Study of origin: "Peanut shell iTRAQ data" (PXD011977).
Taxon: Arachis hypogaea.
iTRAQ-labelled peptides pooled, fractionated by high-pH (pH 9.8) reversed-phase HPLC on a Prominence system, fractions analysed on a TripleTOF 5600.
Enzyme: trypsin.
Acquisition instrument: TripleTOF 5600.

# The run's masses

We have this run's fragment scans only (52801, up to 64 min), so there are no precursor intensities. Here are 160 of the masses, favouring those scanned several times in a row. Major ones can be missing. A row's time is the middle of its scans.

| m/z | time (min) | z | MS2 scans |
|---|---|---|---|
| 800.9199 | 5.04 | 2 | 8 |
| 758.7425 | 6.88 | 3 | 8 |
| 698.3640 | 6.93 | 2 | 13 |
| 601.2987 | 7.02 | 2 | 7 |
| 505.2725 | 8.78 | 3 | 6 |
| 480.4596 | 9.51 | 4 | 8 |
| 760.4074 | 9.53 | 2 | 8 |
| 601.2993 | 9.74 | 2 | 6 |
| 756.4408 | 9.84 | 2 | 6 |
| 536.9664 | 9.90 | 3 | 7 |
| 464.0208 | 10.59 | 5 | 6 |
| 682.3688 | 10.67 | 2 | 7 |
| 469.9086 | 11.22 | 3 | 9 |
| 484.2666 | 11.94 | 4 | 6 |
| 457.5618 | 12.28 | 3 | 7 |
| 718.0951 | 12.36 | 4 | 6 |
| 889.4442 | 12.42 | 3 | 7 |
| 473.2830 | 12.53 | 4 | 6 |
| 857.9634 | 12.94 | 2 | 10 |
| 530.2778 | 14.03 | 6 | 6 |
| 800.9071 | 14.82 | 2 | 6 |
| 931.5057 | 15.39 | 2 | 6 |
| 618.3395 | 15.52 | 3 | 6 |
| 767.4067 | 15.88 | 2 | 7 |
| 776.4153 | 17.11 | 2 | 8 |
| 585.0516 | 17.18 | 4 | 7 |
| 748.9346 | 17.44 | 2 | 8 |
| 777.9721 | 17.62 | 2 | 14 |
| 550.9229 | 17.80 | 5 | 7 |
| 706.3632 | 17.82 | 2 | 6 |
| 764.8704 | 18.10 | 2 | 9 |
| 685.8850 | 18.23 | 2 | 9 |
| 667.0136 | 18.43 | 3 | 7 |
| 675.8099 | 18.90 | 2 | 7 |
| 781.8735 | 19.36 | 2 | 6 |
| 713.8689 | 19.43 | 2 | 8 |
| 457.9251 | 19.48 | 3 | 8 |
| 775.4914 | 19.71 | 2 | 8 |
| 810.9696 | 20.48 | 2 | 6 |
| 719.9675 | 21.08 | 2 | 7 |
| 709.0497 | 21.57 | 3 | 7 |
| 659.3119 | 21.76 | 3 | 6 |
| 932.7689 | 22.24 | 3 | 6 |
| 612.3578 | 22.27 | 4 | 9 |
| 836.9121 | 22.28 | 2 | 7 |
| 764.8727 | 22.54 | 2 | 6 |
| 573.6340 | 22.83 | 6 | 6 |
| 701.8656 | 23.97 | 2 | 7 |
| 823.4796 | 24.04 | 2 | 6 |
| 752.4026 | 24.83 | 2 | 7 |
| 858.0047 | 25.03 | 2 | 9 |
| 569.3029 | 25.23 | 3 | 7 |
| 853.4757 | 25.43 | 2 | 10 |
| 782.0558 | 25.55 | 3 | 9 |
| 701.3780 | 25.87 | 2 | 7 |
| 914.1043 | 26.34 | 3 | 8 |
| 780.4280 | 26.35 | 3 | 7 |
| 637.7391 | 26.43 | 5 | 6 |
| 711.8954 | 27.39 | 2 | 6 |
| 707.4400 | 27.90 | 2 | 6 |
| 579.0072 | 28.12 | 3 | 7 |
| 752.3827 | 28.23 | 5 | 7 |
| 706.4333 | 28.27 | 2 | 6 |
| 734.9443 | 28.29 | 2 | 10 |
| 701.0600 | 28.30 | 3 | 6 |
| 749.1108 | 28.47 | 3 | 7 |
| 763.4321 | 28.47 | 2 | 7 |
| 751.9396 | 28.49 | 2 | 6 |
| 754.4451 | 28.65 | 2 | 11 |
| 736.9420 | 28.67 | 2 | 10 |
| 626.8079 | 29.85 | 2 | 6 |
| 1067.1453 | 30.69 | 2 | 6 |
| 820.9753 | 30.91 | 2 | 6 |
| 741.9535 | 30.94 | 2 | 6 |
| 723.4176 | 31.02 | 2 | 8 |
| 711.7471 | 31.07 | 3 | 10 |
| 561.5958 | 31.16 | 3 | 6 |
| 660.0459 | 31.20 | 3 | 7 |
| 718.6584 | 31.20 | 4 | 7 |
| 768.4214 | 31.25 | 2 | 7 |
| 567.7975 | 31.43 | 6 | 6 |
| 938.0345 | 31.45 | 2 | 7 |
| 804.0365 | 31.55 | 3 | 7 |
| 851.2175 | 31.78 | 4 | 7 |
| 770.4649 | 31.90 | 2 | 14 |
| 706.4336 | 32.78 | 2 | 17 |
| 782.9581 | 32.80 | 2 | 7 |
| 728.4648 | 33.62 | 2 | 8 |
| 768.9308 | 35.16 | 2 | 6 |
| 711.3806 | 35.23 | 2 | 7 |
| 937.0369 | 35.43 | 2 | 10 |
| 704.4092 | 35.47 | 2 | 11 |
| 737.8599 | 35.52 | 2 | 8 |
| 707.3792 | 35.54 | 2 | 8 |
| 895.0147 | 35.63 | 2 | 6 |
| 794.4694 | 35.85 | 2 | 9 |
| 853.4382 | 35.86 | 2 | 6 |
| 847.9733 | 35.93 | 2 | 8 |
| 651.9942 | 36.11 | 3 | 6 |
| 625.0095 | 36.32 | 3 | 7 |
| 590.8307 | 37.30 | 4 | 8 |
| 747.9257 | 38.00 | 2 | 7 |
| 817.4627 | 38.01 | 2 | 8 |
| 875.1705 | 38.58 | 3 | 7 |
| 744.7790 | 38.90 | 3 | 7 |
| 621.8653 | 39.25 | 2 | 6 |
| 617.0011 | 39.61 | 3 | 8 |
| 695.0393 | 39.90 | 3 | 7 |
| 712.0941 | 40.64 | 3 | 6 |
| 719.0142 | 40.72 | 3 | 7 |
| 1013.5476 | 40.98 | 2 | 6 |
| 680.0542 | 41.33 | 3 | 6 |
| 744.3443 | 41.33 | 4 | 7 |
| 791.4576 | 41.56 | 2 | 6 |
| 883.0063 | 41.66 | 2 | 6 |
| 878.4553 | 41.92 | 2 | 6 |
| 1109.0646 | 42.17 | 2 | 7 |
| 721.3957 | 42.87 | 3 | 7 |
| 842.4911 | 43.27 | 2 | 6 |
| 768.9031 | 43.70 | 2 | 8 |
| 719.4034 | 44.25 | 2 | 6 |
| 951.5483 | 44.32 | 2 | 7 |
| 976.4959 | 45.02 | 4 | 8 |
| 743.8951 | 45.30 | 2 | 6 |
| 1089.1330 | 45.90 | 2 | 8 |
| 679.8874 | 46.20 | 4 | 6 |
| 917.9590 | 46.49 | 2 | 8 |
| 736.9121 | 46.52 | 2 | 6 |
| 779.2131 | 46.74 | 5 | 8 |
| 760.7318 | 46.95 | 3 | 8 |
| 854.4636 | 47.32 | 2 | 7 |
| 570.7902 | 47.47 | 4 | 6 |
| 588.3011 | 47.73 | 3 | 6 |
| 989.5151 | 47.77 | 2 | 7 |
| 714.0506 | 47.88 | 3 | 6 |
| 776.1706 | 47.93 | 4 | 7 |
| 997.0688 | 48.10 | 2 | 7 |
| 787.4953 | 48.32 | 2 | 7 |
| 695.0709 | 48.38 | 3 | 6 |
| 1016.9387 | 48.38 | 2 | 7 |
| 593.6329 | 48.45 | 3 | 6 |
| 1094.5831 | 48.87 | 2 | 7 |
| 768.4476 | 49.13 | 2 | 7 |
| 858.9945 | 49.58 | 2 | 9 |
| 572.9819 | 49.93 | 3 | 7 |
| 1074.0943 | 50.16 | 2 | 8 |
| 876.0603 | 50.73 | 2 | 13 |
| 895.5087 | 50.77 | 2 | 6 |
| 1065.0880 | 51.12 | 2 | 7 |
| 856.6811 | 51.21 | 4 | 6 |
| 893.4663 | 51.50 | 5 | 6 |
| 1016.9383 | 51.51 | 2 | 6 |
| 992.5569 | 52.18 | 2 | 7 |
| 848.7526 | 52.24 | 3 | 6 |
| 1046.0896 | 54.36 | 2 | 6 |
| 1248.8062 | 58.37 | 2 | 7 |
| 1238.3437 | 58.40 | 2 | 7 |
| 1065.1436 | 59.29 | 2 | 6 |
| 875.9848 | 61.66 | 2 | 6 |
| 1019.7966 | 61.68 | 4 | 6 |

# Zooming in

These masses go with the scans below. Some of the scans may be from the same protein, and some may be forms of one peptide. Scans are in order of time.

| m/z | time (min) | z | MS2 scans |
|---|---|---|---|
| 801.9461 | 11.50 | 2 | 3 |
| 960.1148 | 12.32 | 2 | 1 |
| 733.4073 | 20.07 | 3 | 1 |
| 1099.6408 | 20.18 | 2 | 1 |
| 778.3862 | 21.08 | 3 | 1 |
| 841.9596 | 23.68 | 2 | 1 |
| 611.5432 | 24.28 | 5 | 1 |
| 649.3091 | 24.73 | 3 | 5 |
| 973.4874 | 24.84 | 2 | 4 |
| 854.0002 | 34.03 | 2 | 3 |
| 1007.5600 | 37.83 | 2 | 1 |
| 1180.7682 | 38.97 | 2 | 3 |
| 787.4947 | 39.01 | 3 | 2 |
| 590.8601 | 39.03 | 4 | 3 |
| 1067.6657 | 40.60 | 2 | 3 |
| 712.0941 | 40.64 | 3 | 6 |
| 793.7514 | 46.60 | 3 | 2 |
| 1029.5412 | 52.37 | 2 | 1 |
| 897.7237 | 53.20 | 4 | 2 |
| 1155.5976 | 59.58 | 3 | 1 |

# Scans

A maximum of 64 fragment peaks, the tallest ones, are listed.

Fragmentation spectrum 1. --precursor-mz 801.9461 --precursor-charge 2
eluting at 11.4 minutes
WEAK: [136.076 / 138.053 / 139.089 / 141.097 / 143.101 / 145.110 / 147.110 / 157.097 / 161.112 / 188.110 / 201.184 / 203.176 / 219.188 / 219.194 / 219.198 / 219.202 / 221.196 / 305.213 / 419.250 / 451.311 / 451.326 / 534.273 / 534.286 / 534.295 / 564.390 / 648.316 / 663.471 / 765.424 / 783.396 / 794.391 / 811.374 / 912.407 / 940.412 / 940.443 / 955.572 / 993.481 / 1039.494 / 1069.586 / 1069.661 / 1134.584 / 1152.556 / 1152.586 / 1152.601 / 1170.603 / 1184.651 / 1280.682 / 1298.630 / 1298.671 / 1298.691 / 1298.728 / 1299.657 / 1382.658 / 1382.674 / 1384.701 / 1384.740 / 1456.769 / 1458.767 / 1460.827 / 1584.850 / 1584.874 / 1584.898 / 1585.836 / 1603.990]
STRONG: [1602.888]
Peaks accounted for:
| m/z | ion |
|---|---|
| 136.076 | imm Y |
| 305.213 | intact tag |
| 419.250 | b1 |
| 451.311 | y1 |
| 534.286 | b2 |
| 564.390 | y2 |
| 648.316 | b4 |
| 663.471 | y3 |
| 811.374 | b5 |
| 940.443 | b6 |
| 955.572 | y5 |
| 1039.494 | b7 |
| 1134.584 | b8-18 |
| 1152.586 | b8 |
| 1184.651 | y8 |
| 1602.888 | precursor |
Assignment: (itraq8)-NDGGYEVIK(itraq8)
Confidence: confident, 99%
Lower-ranked matches: none
Protein: Glutamine synthetase (Ahy_A05g022752, A0A445D1F4)

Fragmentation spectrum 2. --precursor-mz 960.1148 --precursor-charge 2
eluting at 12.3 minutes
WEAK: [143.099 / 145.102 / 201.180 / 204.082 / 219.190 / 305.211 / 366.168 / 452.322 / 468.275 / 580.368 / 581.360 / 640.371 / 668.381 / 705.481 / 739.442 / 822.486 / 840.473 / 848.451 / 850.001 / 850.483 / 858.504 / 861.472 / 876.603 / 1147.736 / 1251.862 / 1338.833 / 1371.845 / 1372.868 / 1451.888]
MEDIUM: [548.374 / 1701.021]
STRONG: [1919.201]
Peaks accounted for:
| m/z | ion |
|---|---|
| 305.211 | intact tag |
| 468.275 | b1 |
| 548.374 | y2 |
| 581.360 | b2 |
| 668.381 | b3 |
| 739.442 | b4 |
| 840.473 | b5 |
| 1338.833 | y7 |
| 1371.845 | b7 |
| 1451.888 | b8-17 |
| 1919.201 | precursor |
Assignment: (itraq8)-YLSATVK(itraq8)PK(itraq8)
Confidence: confident, 99%
Lower-ranked matches: none
Protein: phosphoribosylformylglycinamidine synthase (Ahy_A08g040231, A0A445BYL8)

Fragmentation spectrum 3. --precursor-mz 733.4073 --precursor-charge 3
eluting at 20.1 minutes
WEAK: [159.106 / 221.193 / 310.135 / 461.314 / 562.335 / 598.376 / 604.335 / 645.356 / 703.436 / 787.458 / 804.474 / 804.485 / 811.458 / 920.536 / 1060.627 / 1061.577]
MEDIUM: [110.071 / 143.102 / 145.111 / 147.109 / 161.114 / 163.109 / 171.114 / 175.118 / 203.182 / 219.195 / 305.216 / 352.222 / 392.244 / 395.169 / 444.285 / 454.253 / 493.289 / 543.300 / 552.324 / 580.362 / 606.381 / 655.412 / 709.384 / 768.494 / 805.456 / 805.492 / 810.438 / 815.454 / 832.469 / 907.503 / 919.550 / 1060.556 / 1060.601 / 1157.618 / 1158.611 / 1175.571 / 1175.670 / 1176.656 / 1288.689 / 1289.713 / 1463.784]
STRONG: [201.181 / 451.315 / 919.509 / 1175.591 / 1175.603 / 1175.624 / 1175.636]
Peaks accounted for:
| m/z | ion |
|---|---|
| 392.244 | b1 |
| 451.315 | y1 |
| 493.289 | b2 |
| 598.376 | y2 |
| 606.381 | b3 |
| 655.412 | y3 |
| 768.494 | y4 |
| 787.458 | b5-18 |
| 805.456 | b5 |
| 919.509 | b6 |
Assignment: (itraq8)-STLQANPNNSVIGFK(itraq8)
Confidence: confident, 99%
Lower-ranked matches: none
Protein: phosphoribosylformylglycinamidine synthase (Ahy_A08g040231, A0A445BYL8)

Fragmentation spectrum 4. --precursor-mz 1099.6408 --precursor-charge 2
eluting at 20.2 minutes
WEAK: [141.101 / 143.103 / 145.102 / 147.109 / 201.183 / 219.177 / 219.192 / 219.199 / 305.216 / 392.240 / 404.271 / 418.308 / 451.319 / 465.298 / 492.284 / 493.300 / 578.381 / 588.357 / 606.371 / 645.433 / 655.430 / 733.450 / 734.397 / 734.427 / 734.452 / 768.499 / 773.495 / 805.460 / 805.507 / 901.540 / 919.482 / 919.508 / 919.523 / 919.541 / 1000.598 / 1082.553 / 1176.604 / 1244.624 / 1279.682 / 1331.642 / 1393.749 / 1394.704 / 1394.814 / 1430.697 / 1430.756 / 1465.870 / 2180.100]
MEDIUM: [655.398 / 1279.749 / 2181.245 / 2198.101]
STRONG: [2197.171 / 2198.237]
Same neutral mass as scan 3, in a different charge state and at about the same time. Shared peaks include scan 3's b1, b2, b3, b5, b6, y1, y3 and y4.
Peaks accounted for:
| m/z | ion |
|---|---|
| 392.240 | b1 |
| 451.319 | y1 |
| 465.298 | a2 |
| 493.300 | b2 |
| 578.381 | a3 |
| 588.357 | b3-18 |
| 606.371 | b3 |
| 655.398 | y3 |
| 734.427 | b4 |
| 768.499 | y4 |
| 805.460 | b5 |
| 919.508 | b6 |
| 1244.624 | b9 |
| 1279.749 | y9 |
| 1393.749 | y10 |
| 1430.756 | b11 |
Assignment: (itraq8)-STLQANPNNSVIGFK(itraq8)
Confidence: confident, 99%
Lower-ranked matches: none
Protein: phosphoribosylformylglycinamidine synthase (Ahy_A08g040231, A0A445BYL8)

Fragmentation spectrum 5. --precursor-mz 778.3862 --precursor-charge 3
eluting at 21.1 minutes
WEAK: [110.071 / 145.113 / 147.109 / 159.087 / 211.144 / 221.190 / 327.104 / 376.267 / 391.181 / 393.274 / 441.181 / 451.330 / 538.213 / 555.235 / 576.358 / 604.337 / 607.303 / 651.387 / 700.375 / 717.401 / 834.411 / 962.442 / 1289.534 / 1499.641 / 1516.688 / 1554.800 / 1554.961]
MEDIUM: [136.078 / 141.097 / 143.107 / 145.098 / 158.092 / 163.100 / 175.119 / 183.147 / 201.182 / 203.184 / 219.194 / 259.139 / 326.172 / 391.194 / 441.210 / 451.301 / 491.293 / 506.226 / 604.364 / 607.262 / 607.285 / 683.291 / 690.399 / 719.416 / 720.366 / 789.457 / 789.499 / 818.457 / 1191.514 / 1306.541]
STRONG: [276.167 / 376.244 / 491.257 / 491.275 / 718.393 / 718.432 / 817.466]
Peaks accounted for:
| m/z | ion |
|---|---|
| 158.092 | y1-17 |
| 175.119 | y1 |
| 211.144 | internal PL |
| 259.139 | y2-17 |
| 276.167 | y2 |
| 326.172 | internal PLD |
| 376.244 | b1 |
| 391.194 | y3 |
| 491.275 | b2 |
| 506.226 | y4 |
| 576.358 | a3 |
| 604.364 | b3 |
| 607.262 | y5 |
| 718.393 | b4 |
| 720.366 | y6 |
| 817.466 | b5 |
| 834.411 | y7 |
| 962.442 | y8 |
| 1191.514 | y10 |
| 1289.534 | y11-17 |
| 1306.541 | y11 |
| 1499.641 | y13-17 |
| 1516.688 | y13 |
Assignment: (itraq8)-ADLNVPLDDNQNITDDTR
Confidence: confident, 99%
Lower-ranked matches: none
Protein: Phosphoglycerate kinase (Ahy_B08g090730, A0A444Y0K3)

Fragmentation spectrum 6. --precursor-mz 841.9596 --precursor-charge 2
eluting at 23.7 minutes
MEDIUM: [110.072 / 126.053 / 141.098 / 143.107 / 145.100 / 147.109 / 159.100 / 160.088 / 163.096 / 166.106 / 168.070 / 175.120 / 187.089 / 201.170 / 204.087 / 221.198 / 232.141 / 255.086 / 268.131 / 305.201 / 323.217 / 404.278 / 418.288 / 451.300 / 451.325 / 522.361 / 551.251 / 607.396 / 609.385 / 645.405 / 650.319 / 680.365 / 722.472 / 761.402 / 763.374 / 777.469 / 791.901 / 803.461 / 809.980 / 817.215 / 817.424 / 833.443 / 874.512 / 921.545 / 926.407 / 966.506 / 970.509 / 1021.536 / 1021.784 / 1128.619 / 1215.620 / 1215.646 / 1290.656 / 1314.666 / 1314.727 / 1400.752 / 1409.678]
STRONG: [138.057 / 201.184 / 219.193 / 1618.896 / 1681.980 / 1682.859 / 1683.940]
Peaks accounted for:
| m/z | ion |
|---|---|
| 175.120 | y1 |
| 232.141 | y2 |
| 404.278 | b1 |
| 833.443 | precursor-17^2 |
| 921.545 | b6 |
Assignment: (itraq8)-VSM(ox)AVIGTISGDGR
Confidence: probable, 90%
Lower-ranked matches: none
Protein: phosphoribosylformylglycinamidine synthase (Ahy_A08g040231, A0A445BYL8)

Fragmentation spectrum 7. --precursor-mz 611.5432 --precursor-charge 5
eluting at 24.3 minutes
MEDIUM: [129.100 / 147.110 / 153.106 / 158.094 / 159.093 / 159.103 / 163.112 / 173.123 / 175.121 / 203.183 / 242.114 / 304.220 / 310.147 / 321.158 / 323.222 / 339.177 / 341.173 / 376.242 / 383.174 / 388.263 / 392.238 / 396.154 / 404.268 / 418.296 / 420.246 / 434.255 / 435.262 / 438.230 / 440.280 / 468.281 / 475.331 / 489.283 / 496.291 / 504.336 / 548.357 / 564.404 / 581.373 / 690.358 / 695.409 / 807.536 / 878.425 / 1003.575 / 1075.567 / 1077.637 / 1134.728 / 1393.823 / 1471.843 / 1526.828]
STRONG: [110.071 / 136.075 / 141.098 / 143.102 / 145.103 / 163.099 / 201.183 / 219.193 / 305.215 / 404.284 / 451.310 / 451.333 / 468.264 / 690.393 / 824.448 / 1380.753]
Peaks accounted for:
| m/z | ion |
|---|---|
| 110.071 | imm H |
| 158.094 | y1-17 |
| 175.121 | y1 |
| 304.220 | y2^2 |
| 305.215 | intact tag |
| 404.268 | y4^2 |
| 404.284 | b1 |
| 690.393 | b9^2 |
| 807.536 | y4 |
| 1134.728 | y7 |
| 1393.823 | y10 |
Assignment: (itraq8)-VVHEREPLDIAPGTTVIDSLK(itraq8)R
Confidence: probable, 90%
Lower-ranked matches: none
Protein: phosphoribosylformylglycinamidine synthase (Ahy_A08g040231, A0A445BYL8)

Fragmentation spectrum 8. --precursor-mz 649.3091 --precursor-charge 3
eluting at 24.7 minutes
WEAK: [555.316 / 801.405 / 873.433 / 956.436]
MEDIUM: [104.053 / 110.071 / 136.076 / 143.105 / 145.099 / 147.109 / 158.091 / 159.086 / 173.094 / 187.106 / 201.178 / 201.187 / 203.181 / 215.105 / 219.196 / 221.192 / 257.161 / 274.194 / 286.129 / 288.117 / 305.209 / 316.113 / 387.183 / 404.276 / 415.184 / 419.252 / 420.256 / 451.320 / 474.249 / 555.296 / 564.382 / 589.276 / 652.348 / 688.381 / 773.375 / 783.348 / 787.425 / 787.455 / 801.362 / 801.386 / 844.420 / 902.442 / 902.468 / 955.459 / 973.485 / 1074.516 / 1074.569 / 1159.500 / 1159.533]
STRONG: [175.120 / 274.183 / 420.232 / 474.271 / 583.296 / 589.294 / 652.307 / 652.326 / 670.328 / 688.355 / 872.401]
Peaks accounted for:
| m/z | ion |
|---|---|
| 104.053 | imm M |
| 136.076 | imm Y |
| 158.091 | y1-17 |
| 175.120 | y1 |
| 257.161 | y2-17 |
| 274.183 | y2 |
| 288.117 | internal TAD |
| 305.209 | intact tag |
| 316.113 | internal DAE |
| 387.183 | internal TADV |
| 420.232 | b1 |
| 474.271 | y4 |
| 555.316 | a2 |
| 583.296 | b2 |
| 589.294 | y5 |
| 652.326 | b3-18 |
| 670.328 | b3 |
| 688.355 | y6 |
| 773.375 | a4 |
| 783.348 | b4-18 |
| 787.425 | y7 |
| 801.386 | b4 |
| 872.401 | b5 |
| 902.468 | y8 |
| 955.459 | b6-18 |
| 973.485 | y9 |
| 1074.516 | y10 |
| 1159.533 | b8 |
Assignment: (itraq8)-DYSMATADVVDAEVR
Confidence: confident, 99%
Lower-ranked matches: none
Protein: Uncharacterized protein (Ahy_B06g079784, A0A444YG83)

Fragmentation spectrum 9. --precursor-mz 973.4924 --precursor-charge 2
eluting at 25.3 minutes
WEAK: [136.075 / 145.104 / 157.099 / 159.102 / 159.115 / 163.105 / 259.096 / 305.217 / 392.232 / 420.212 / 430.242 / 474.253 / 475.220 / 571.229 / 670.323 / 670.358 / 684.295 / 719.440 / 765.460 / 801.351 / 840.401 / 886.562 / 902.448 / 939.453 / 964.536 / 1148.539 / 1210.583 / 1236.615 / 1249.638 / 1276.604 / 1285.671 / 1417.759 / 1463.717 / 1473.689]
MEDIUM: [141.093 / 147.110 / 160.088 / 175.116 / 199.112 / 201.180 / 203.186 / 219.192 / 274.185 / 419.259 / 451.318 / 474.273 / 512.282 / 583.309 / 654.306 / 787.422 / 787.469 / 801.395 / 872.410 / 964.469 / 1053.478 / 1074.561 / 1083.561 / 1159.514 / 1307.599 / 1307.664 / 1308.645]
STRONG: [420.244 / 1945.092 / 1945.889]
The same neutral mass as scan 8, in a different charge state. Recurring here: that scan's b3, b5, b8, y1, y2, y4, y7 and y8.
Peaks accounted for:
| m/z | ion |
|---|---|
| 136.075 | imm Y |
| 175.116 | y1 |
| 274.185 | y2 |
| 420.244 | b1 |
| 474.273 | y4 |
| 583.309 | b2 |
| 670.323 | b3 |
| 670.358 | y6-18 |
| 787.422 | y7 |
| 872.410 | b5 |
| 902.448 | y8 |
| 964.469 | precursor-18^2 |
| 1074.561 | y10 |
| 1159.514 | b8 |
| 1276.604 | y12 |
Assignment: (itraq8)-DYSMATADVVDAEVR
Confidence: confident, 99%
Lower-ranked matches: none
Protein: Uncharacterized protein (Ahy_B06g079784, A0A444YG83)

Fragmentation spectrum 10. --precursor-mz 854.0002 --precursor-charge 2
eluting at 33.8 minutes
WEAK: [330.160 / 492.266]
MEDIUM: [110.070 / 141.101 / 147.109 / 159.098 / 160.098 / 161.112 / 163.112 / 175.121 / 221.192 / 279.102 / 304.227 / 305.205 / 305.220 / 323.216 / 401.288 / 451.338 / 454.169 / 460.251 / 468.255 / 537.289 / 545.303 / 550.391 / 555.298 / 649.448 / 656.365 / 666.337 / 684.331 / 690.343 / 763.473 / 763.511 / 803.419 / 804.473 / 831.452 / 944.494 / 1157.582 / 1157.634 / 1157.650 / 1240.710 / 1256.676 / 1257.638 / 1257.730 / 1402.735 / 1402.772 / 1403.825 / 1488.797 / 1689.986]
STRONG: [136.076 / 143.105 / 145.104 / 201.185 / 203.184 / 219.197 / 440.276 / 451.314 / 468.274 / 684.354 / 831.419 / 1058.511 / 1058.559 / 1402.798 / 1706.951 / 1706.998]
Peaks accounted for:
| m/z | ion |
|---|---|
| 136.076 | imm Y |
| 440.276 | a1 |
| 451.314 | y1 |
| 468.274 | b1 |
| 537.289 | b2-18 |
| 550.391 | y2 |
| 555.298 | b2 |
| 649.448 | y3 |
| 656.365 | a3 |
| 666.337 | b3-18 |
| 684.354 | b3 |
| 763.511 | y4 |
| 803.419 | a4 |
| 831.419 | b4 |
| 944.494 | b5 |
| 1058.559 | b6 |
| 1157.634 | b7 |
| 1256.676 | b8 |
| 1706.998 | precursor |
Assignment: (itraq8)-YSEFLNVVK(itraq8)
Confidence: confident, 99%
Lower-ranked matches: none
Protein: Uncharacterized protein (Ahy_B06g079784, A0A444YG83)

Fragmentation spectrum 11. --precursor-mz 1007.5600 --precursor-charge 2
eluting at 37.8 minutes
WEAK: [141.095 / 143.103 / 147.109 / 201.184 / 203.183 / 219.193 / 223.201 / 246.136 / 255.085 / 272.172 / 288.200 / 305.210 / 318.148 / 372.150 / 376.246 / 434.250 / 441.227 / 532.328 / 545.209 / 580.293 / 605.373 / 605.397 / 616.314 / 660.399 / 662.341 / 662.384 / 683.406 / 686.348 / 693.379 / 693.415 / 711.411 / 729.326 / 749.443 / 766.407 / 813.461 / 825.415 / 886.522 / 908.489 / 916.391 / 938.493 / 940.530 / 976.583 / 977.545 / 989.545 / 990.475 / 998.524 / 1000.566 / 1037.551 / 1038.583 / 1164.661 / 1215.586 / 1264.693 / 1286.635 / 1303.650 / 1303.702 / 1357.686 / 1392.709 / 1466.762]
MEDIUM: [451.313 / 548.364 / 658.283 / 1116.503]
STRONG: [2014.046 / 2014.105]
Peaks accounted for:
| m/z | ion |
|---|---|
| 305.210 | intact tag |
| 434.250 | b1 |
| 451.313 | y1 |
| 548.364 | y2 |
| 825.415 | b4 |
| 977.545 | y7 |
| 1264.693 | b9 |
| 1466.762 | b11 |
| 2014.105 | precursor |
Assignment: (itraq8)-ELDYLVGAVSN(deam)PK(itraq8)
Confidence: unlikely, 35%
Lower-ranked matches: (itraq8)-ELDYLVGAVSNPK(itraq8) at M+1 (unlikely, 15%)
The extra dalton could be deamidation or an isotope peak.
Protein: Phosphoglycerate kinase (Ahy_B08g090730, A0A444Y0K3), if the peptide is right

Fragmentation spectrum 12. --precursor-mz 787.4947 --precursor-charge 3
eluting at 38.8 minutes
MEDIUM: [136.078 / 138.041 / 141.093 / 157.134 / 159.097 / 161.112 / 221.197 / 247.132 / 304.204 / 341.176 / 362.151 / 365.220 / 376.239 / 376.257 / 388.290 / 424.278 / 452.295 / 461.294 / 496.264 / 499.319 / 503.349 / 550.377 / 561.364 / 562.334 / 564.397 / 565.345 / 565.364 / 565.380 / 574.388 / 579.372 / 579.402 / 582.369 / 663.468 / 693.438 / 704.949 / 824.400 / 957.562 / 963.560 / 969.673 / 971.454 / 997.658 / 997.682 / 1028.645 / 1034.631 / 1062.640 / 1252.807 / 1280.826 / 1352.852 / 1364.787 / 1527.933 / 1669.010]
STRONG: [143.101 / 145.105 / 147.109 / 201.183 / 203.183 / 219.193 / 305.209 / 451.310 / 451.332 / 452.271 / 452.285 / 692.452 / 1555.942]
Peaks accounted for:
| m/z | ion |
|---|---|
| 305.209 | intact tag |
| 424.278 | a1 |
| 451.310 | y1 |
| 452.285 | b1 |
| 561.364 | y2-18 |
| 565.364 | b2 |
| 579.372 | y2 |
| 582.369 | b5-18^2 |
| 692.452 | y3 |
| 704.949 | b8^2 |
| 969.673 | a3 |
| 997.658 | b3 |
| 1280.826 | b6 |
| 1527.933 | a9 |
| 1555.942 | b9 |
| 1669.010 | b10 |
Assignment: (itraq8)-FLK(itraq8)PSVAGFLLQK(itraq8)
Confidence: confident, 99%
Lower-ranked matches: none
Protein: Phosphoglycerate kinase (Ahy_B08g090730, A0A444Y0K3)

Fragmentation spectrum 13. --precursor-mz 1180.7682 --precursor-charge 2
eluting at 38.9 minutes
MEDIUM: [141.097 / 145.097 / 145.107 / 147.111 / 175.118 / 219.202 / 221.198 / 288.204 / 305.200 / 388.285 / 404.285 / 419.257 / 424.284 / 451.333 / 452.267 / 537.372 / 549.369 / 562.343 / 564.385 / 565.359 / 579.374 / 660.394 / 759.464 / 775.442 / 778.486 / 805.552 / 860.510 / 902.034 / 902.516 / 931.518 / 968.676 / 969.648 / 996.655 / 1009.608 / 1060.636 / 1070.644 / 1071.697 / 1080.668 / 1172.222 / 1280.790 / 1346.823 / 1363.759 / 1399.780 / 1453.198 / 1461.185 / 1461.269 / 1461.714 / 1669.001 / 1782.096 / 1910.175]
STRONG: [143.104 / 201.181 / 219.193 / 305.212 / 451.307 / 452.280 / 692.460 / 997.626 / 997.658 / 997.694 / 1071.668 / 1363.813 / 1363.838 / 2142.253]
The same neutral mass as scan 12, in a different charge state and at about the same time. The peaks in common include that scan's b1, b2, b3, b10, y2 and y3.
Peaks accounted for:
| m/z | ion |
|---|---|
| 305.212 | intact tag |
| 424.284 | a1 |
| 452.280 | b1 |
| 537.372 | a2 |
| 562.343 | y2-17 |
| 565.359 | b2 |
| 579.374 | y2 |
| 692.460 | y3 |
| 778.486 | b9^2 |
| 805.552 | y4 |
| 997.658 | b3 |
| 1080.668 | y7 |
| 1172.222 | precursor-17^2 |
| 1346.823 | y10-17 |
| 1363.813 | y10 |
| 1669.001 | b10 |
| 1782.096 | b11 |
| 1910.175 | b12 |
Assignment: (itraq8)-FLK(itraq8)PSVAGFLLQK(itraq8)
Confidence: confident, 99%
Lower-ranked matches: none
Protein: Phosphoglycerate kinase (Ahy_B08g090730, A0A444Y0K3)

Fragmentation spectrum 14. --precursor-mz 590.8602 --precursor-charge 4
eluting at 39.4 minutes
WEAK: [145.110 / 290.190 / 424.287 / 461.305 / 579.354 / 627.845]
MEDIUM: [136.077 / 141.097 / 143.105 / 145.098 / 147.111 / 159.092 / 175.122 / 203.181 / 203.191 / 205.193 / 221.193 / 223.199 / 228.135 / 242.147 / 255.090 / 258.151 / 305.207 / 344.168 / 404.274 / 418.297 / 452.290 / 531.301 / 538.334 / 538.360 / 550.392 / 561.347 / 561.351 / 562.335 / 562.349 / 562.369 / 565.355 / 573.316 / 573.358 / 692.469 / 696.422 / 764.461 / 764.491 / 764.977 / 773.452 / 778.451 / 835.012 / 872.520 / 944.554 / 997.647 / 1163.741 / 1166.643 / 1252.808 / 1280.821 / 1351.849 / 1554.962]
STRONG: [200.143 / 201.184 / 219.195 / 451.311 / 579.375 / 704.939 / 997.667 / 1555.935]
Same neutral mass as scan 12, at another charge. The peaks in common include scan 12's b2, b3, b6, b8^2, b9, y1 and y2.
Peaks accounted for:
| m/z | ion |
|---|---|
| 228.135 | internal VAG |
| 290.190 | y2^2 |
| 424.287 | a1 |
| 451.311 | y1 |
| 562.349 | y2-17 |
| 565.355 | b2 |
| 579.375 | y2 |
| 692.469 | y3 |
| 696.422 | b8-17^2 |
| 704.939 | b8^2 |
| 835.012 | b10^2 |
| 997.667 | b3 |
| 1163.741 | b5-18 |
| 1280.821 | b6 |
| 1351.849 | b7 |
| 1555.935 | b9 |
Assignment: (itraq8)-FLK(itraq8)PSVAGFLLQK(itraq8)
Confidence: confident, 98%
Lower-ranked matches: none
Protein: Phosphoglycerate kinase (Ahy_B08g090730, A0A444Y0K3)

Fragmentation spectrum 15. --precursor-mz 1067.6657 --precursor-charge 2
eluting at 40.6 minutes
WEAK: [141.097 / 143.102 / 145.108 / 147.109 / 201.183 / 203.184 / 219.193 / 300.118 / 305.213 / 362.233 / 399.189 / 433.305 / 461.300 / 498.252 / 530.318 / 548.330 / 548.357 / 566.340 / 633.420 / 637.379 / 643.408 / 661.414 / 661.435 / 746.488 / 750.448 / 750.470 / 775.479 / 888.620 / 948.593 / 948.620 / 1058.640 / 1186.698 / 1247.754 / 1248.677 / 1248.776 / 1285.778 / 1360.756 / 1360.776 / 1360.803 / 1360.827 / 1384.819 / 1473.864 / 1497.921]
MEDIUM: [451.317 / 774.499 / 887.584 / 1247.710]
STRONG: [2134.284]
Peaks accounted for:
| m/z | ion |
|---|---|
| 300.118 | internal PSD |
| 305.213 | intact tag |
| 362.233 | b1 |
| 399.189 | internal PSDV |
| 433.305 | a2 |
| 451.317 | y1 |
| 461.300 | b2 |
| 498.252 | internal PSDVV |
| 530.318 | b3-18 |
| 548.330 | b3 |
| 566.340 | y2 |
| 633.420 | a4 |
| 637.379 | y3 |
| 643.408 | b4-18 |
| 661.414 | b4 |
| 750.470 | y4 |
| 774.499 | b5 |
| 887.584 | b6 |
| 948.593 | y6 |
| 1058.640 | precursor-18^2 |
| 1186.698 | b9 |
| 1247.710 | y9 |
| 1285.778 | b10 |
| 1360.803 | y10 |
| 1384.819 | b11 |
| 1473.864 | y11 |
| 1497.921 | b12 |
| 2134.284 | precursor |
Assignment: (itraq8)-GVSLLLPSDVVIADK(itraq8)
Confidence: confident, 99%
Lower-ranked matches: none
Protein: Phosphoglycerate kinase (Ahy_B08g090730, A0A444Y0K3)

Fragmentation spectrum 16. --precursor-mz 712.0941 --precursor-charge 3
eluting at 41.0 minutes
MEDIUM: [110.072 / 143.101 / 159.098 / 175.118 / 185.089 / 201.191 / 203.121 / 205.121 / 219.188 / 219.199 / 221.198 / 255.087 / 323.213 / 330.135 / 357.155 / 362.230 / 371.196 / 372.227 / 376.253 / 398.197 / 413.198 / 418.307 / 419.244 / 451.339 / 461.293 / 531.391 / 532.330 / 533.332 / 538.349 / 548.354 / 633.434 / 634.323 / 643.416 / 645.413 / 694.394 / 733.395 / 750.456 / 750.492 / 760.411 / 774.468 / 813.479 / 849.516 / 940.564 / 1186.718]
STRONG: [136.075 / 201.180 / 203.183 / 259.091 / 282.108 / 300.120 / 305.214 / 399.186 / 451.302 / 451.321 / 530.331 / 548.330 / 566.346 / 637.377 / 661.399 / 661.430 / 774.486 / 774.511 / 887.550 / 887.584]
The same neutral mass as scan 15, at another charge and at about the same time. Shared peaks include scan 15's b4, b5, b6, b9, y1, y2, y3 and y4.
Peaks accounted for:
| m/z | ion |
|---|---|
| 282.108 | internal PSD-18 |
| 300.120 | internal PSD |
| 305.214 | intact tag |
| 362.230 | b1 |
| 399.186 | internal PSDV |
| 451.321 | y1 |
| 530.331 | b3-18 |
| 548.330 | b3 |
| 566.346 | y2 |
| 637.377 | y3 |
| 643.416 | b4-18 |
| 661.430 | b4 |
| 750.456 | y4 |
| 774.511 | b5 |
| 887.584 | b6 |
| 1186.718 | b9 |
Assignment: (itraq8)-GVSLLLPSDVVIADK(itraq8)
Confidence: confident, 99%
Lower-ranked matches: none
Protein: Phosphoglycerate kinase (Ahy_B08g090730, A0A444Y0K3)

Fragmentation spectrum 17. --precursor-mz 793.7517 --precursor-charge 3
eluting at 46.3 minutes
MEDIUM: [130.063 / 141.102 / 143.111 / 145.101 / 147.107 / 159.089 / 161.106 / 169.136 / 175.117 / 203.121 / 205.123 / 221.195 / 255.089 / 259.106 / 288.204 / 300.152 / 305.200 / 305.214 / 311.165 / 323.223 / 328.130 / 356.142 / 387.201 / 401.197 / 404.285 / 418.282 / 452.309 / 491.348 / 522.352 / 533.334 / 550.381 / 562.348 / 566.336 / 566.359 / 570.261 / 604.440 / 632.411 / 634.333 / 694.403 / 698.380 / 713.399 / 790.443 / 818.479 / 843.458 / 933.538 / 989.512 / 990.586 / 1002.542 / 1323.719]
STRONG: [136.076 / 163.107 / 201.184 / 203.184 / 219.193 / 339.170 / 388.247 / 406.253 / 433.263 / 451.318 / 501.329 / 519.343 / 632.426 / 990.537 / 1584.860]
Peaks accounted for:
| m/z | ion |
|---|---|
| 159.089 | imm W |
| 406.253 | b1 |
| 451.318 | y1 |
| 491.348 | a2 |
| 501.329 | b2-18 |
| 519.343 | b2 |
| 566.336 | y2 |
| 604.440 | a3 |
| 632.426 | b3 |
| 713.399 | y3 |
| 933.538 | b5 |
| 989.512 | y5 |
| 990.537 | b6 |
Assignment: (itraq8)-TIIWN(deam)GPM(ox)GVFEFDK(itraq8)
Confidence: confident, 98%
Lower-ranked matches: none
Protein: Phosphoglycerate kinase (Ahy_B08g090730, A0A444Y0K3)

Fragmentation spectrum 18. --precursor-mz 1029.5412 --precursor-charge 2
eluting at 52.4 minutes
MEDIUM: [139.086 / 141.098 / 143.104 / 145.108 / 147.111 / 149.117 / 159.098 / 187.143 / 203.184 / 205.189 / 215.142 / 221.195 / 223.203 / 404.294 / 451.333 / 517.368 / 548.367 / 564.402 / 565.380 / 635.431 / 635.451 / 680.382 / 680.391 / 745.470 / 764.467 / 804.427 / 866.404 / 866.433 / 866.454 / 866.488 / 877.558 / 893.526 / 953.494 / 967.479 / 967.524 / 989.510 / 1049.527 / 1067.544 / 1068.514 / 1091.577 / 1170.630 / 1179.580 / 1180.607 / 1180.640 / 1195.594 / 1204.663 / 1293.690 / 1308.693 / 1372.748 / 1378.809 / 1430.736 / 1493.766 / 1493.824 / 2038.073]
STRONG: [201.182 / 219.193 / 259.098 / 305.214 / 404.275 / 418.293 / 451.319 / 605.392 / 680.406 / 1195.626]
Peaks accounted for:
| m/z | ion |
|---|---|
| 187.143 | a2 |
| 215.142 | b2 |
| 305.214 | intact tag |
| 451.319 | y1 |
| 989.510 | y5 |
| 1430.736 | y10 |
Assignment: TIIWNGPMGVFEFDK(itraq8)
Confidence: possible, 40%
Lower-ranked matches: none
Protein: Phosphoglycerate kinase (Ahy_B08g090730, A0A444Y0K3), if the peptide is right

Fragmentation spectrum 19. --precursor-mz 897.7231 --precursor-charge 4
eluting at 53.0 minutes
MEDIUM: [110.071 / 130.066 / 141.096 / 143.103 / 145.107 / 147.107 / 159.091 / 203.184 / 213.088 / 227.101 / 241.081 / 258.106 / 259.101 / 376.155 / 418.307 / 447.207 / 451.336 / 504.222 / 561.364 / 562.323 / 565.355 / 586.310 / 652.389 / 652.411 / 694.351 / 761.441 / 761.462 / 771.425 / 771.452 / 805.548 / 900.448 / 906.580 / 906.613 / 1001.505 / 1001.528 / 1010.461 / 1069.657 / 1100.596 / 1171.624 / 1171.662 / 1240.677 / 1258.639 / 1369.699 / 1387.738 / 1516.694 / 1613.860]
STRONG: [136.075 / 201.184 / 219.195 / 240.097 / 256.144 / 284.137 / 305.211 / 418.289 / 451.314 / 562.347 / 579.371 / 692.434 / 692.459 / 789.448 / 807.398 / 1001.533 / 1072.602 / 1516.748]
Peaks accounted for:
| m/z | ion |
|---|---|
| 110.071 | imm H |
| 136.075 | imm Y |
| 159.091 | imm W |
| 227.101 | internal EP |
| 240.097 | internal EQ-18 |
| 256.144 | internal PW-28 |
| 258.106 | internal EQ |
| 284.137 | internal PW |
| 305.211 | intact tag |
| 418.289 | b1 |
| 451.314 | y1 |
| 504.222 | internal PWYG |
| 561.364 | y2-18 |
| 562.347 | y2-17 |
| 565.355 | b2 |
| 579.371 | y2 |
| 586.310 | b8^2 |
| 652.389 | b3 |
| 692.459 | y3 |
| 694.351 | b10^2 |
| 771.452 | b4-18 |
| 789.448 | b4 |
| 805.548 | y4 |
| 807.398 | b12^2 |
| 900.448 | b13^2 |
| 906.580 | y5 |
| 1001.505 | b15-18^2 |
| 1001.533 | b6 |
| 1069.657 | y6 |
| 1072.602 | a7 |
| 1100.596 | b7 |
| 1171.624 | b8 |
| 1240.677 | b9-18 |
| 1258.639 | b9 |
| 1369.699 | b10-18 |
| 1387.738 | b10 |
| 1516.748 | b11 |
Assignment: (itraq8)-IFSHPDVASEEPWYGIEQEYTLLQK(itraq8)
Confidence: confident, 99%
Lower-ranked matches: none
Protein: Glutamine synthetase (Ahy_A05g022752, A0A445D1F4)

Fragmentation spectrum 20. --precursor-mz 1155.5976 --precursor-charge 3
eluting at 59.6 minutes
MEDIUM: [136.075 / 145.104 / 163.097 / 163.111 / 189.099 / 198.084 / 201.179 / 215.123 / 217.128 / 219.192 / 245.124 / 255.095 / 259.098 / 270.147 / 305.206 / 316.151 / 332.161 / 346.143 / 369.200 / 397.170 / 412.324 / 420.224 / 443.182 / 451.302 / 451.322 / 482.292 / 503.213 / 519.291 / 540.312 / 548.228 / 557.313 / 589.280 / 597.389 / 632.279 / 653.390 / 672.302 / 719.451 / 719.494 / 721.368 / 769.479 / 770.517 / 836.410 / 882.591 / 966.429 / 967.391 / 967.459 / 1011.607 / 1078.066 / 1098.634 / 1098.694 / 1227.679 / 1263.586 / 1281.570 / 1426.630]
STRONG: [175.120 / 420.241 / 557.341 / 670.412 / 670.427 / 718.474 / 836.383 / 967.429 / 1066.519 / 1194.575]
Peaks accounted for:
| m/z | ion |
|---|---|
| 136.075 | imm Y |
| 175.120 | y1 |
| 270.147 | internal PTA |
| 316.151 | internal SEV |
| 332.161 | internal FSP |
| 346.143 | internal DMV |
| 420.241 | b1 |
| 540.312 | y5-17 |
| 557.341 | y5 |
| 653.390 | y6-17 |
| 670.427 | y6 |
| 721.368 | b4 |
| 769.479 | y7 |
| 836.383 | b5 |
| 882.591 | y8 |
| 967.429 | b6 |
| 1011.607 | y9 |
| 1066.519 | b7 |
| 1098.634 | y10 |
| 1194.575 | b8 |
| 1227.679 | y11 |
| 1263.586 | b9-18 |
| 1281.570 | b9 |
| 1426.630 | b10-18 |
Assignment: (itraq8)-DVSDDMVQSYFSPFSEVESELVLPTALR
Confidence: confident, 99%
Lower-ranked matches: none
Protein: 3-hydroxyisobutyryl-CoA hydrolase (Ahy_B06g085693, A0A444YVE4)

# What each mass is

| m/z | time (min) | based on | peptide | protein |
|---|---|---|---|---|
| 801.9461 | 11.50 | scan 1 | (itraq8)-NDGGYEVIK(itraq8) | Glutamine synthetase (A0A445D1F4) |
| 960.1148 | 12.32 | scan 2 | (itraq8)-YLSATVK(itraq8)PK(itraq8) | phosphoribosylformylglycinamidine synthase (A0A445BYL8) |
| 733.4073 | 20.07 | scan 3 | (itraq8)-STLQANPNNSVIGFK(itraq8) | phosphoribosylformylglycinamidine synthase (A0A445BYL8) |
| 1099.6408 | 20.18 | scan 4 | (itraq8)-STLQANPNNSVIGFK(itraq8) | phosphoribosylformylglycinamidine synthase (A0A445BYL8) |
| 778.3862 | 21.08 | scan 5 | (itraq8)-ADLNVPLDDNQNITDDTR | Phosphoglycerate kinase (A0A444Y0K3) |
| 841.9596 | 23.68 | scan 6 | (itraq8)-VSM(ox)AVIGTISGDGR | phosphoribosylformylglycinamidine synthase (A0A445BYL8) |
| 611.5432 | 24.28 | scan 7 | (itraq8)-VVHEREPLDIAPGTTVIDSLK(itraq8)R | phosphoribosylformylglycinamidine synthase (A0A445BYL8) |
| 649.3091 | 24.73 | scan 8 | (itraq8)-DYSMATADVVDAEVR | Uncharacterized protein (A0A444YG83) |
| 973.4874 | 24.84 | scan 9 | (itraq8)-DYSMATADVVDAEVR | Uncharacterized protein (A0A444YG83) |
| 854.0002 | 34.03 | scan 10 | (itraq8)-YSEFLNVVK(itraq8) | Uncharacterized protein (A0A444YG83) |
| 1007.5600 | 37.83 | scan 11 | (itraq8)-ELDYLVGAVSN(deam)PK(itraq8) (only a guess) | Phosphoglycerate kinase (A0A444Y0K3), if the peptide is right |
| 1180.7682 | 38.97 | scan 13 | (itraq8)-FLK(itraq8)PSVAGFLLQK(itraq8) | Phosphoglycerate kinase (A0A444Y0K3) |
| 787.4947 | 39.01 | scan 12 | (itraq8)-FLK(itraq8)PSVAGFLLQK(itraq8) | Phosphoglycerate kinase (A0A444Y0K3) |
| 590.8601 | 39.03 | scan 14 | (itraq8)-FLK(itraq8)PSVAGFLLQK(itraq8) | Phosphoglycerate kinase (A0A444Y0K3) |
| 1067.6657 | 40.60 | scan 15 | (itraq8)-GVSLLLPSDVVIADK(itraq8) | Phosphoglycerate kinase (A0A444Y0K3) |
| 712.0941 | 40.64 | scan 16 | (itraq8)-GVSLLLPSDVVIADK(itraq8) | Phosphoglycerate kinase (A0A444Y0K3) |
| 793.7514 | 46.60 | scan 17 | (itraq8)-TIIWN(deam)GPM(ox)GVFEFDK(itraq8) | Phosphoglycerate kinase (A0A444Y0K3) |
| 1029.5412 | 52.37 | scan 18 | TIIWNGPMGVFEFDK(itraq8) (only a guess) | Phosphoglycerate kinase (A0A444Y0K3), if the peptide is right |
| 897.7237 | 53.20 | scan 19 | (itraq8)-IFSHPDVASEEPWYGIEQEYTLLQK(itraq8) | Glutamine synthetase (A0A445D1F4) |
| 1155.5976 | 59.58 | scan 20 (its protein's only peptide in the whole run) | (itraq8)-DVSDDMVQSYFSPFSEVESELVLPTALR | 3-hydroxyisobutyryl-CoA hydrolase (A0A444YVE4) (rests on one peptide) |

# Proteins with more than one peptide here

- Scans 1 and 19: 2 peptides of Glutamine synthetase (Ahy_A05g022752, A0A445D1F4). These scans cover residues 114-138 and 260-268 of its 357 residues.
- Scans 2, 3, 4, 6 and 7: 4 peptides of phosphoribosylformylglycinamidine synthase (Ahy_A08g040231, A0A445BYL8). These scans cover residues 382-396, 709-722, 767-788 and 1172-1180 of its 1448 residues.
- Scans 5, 12, 13, 14, 15, 16 and 17: 4 peptides of Phosphoglycerate kinase (Ahy_B08g090730, A0A444Y0K3). These scans cover residues 106-123, 248-260, 344-358 and 399-413 of its 488 residues. Scans 11 and 18 may belong here too.
- Scans 8, 9 and 10: 2 peptides of Uncharacterized protein (Ahy_B06g079784, A0A444YG83). These scans cover residues 1465-1473 and 1976-1990 of its 2043 residues.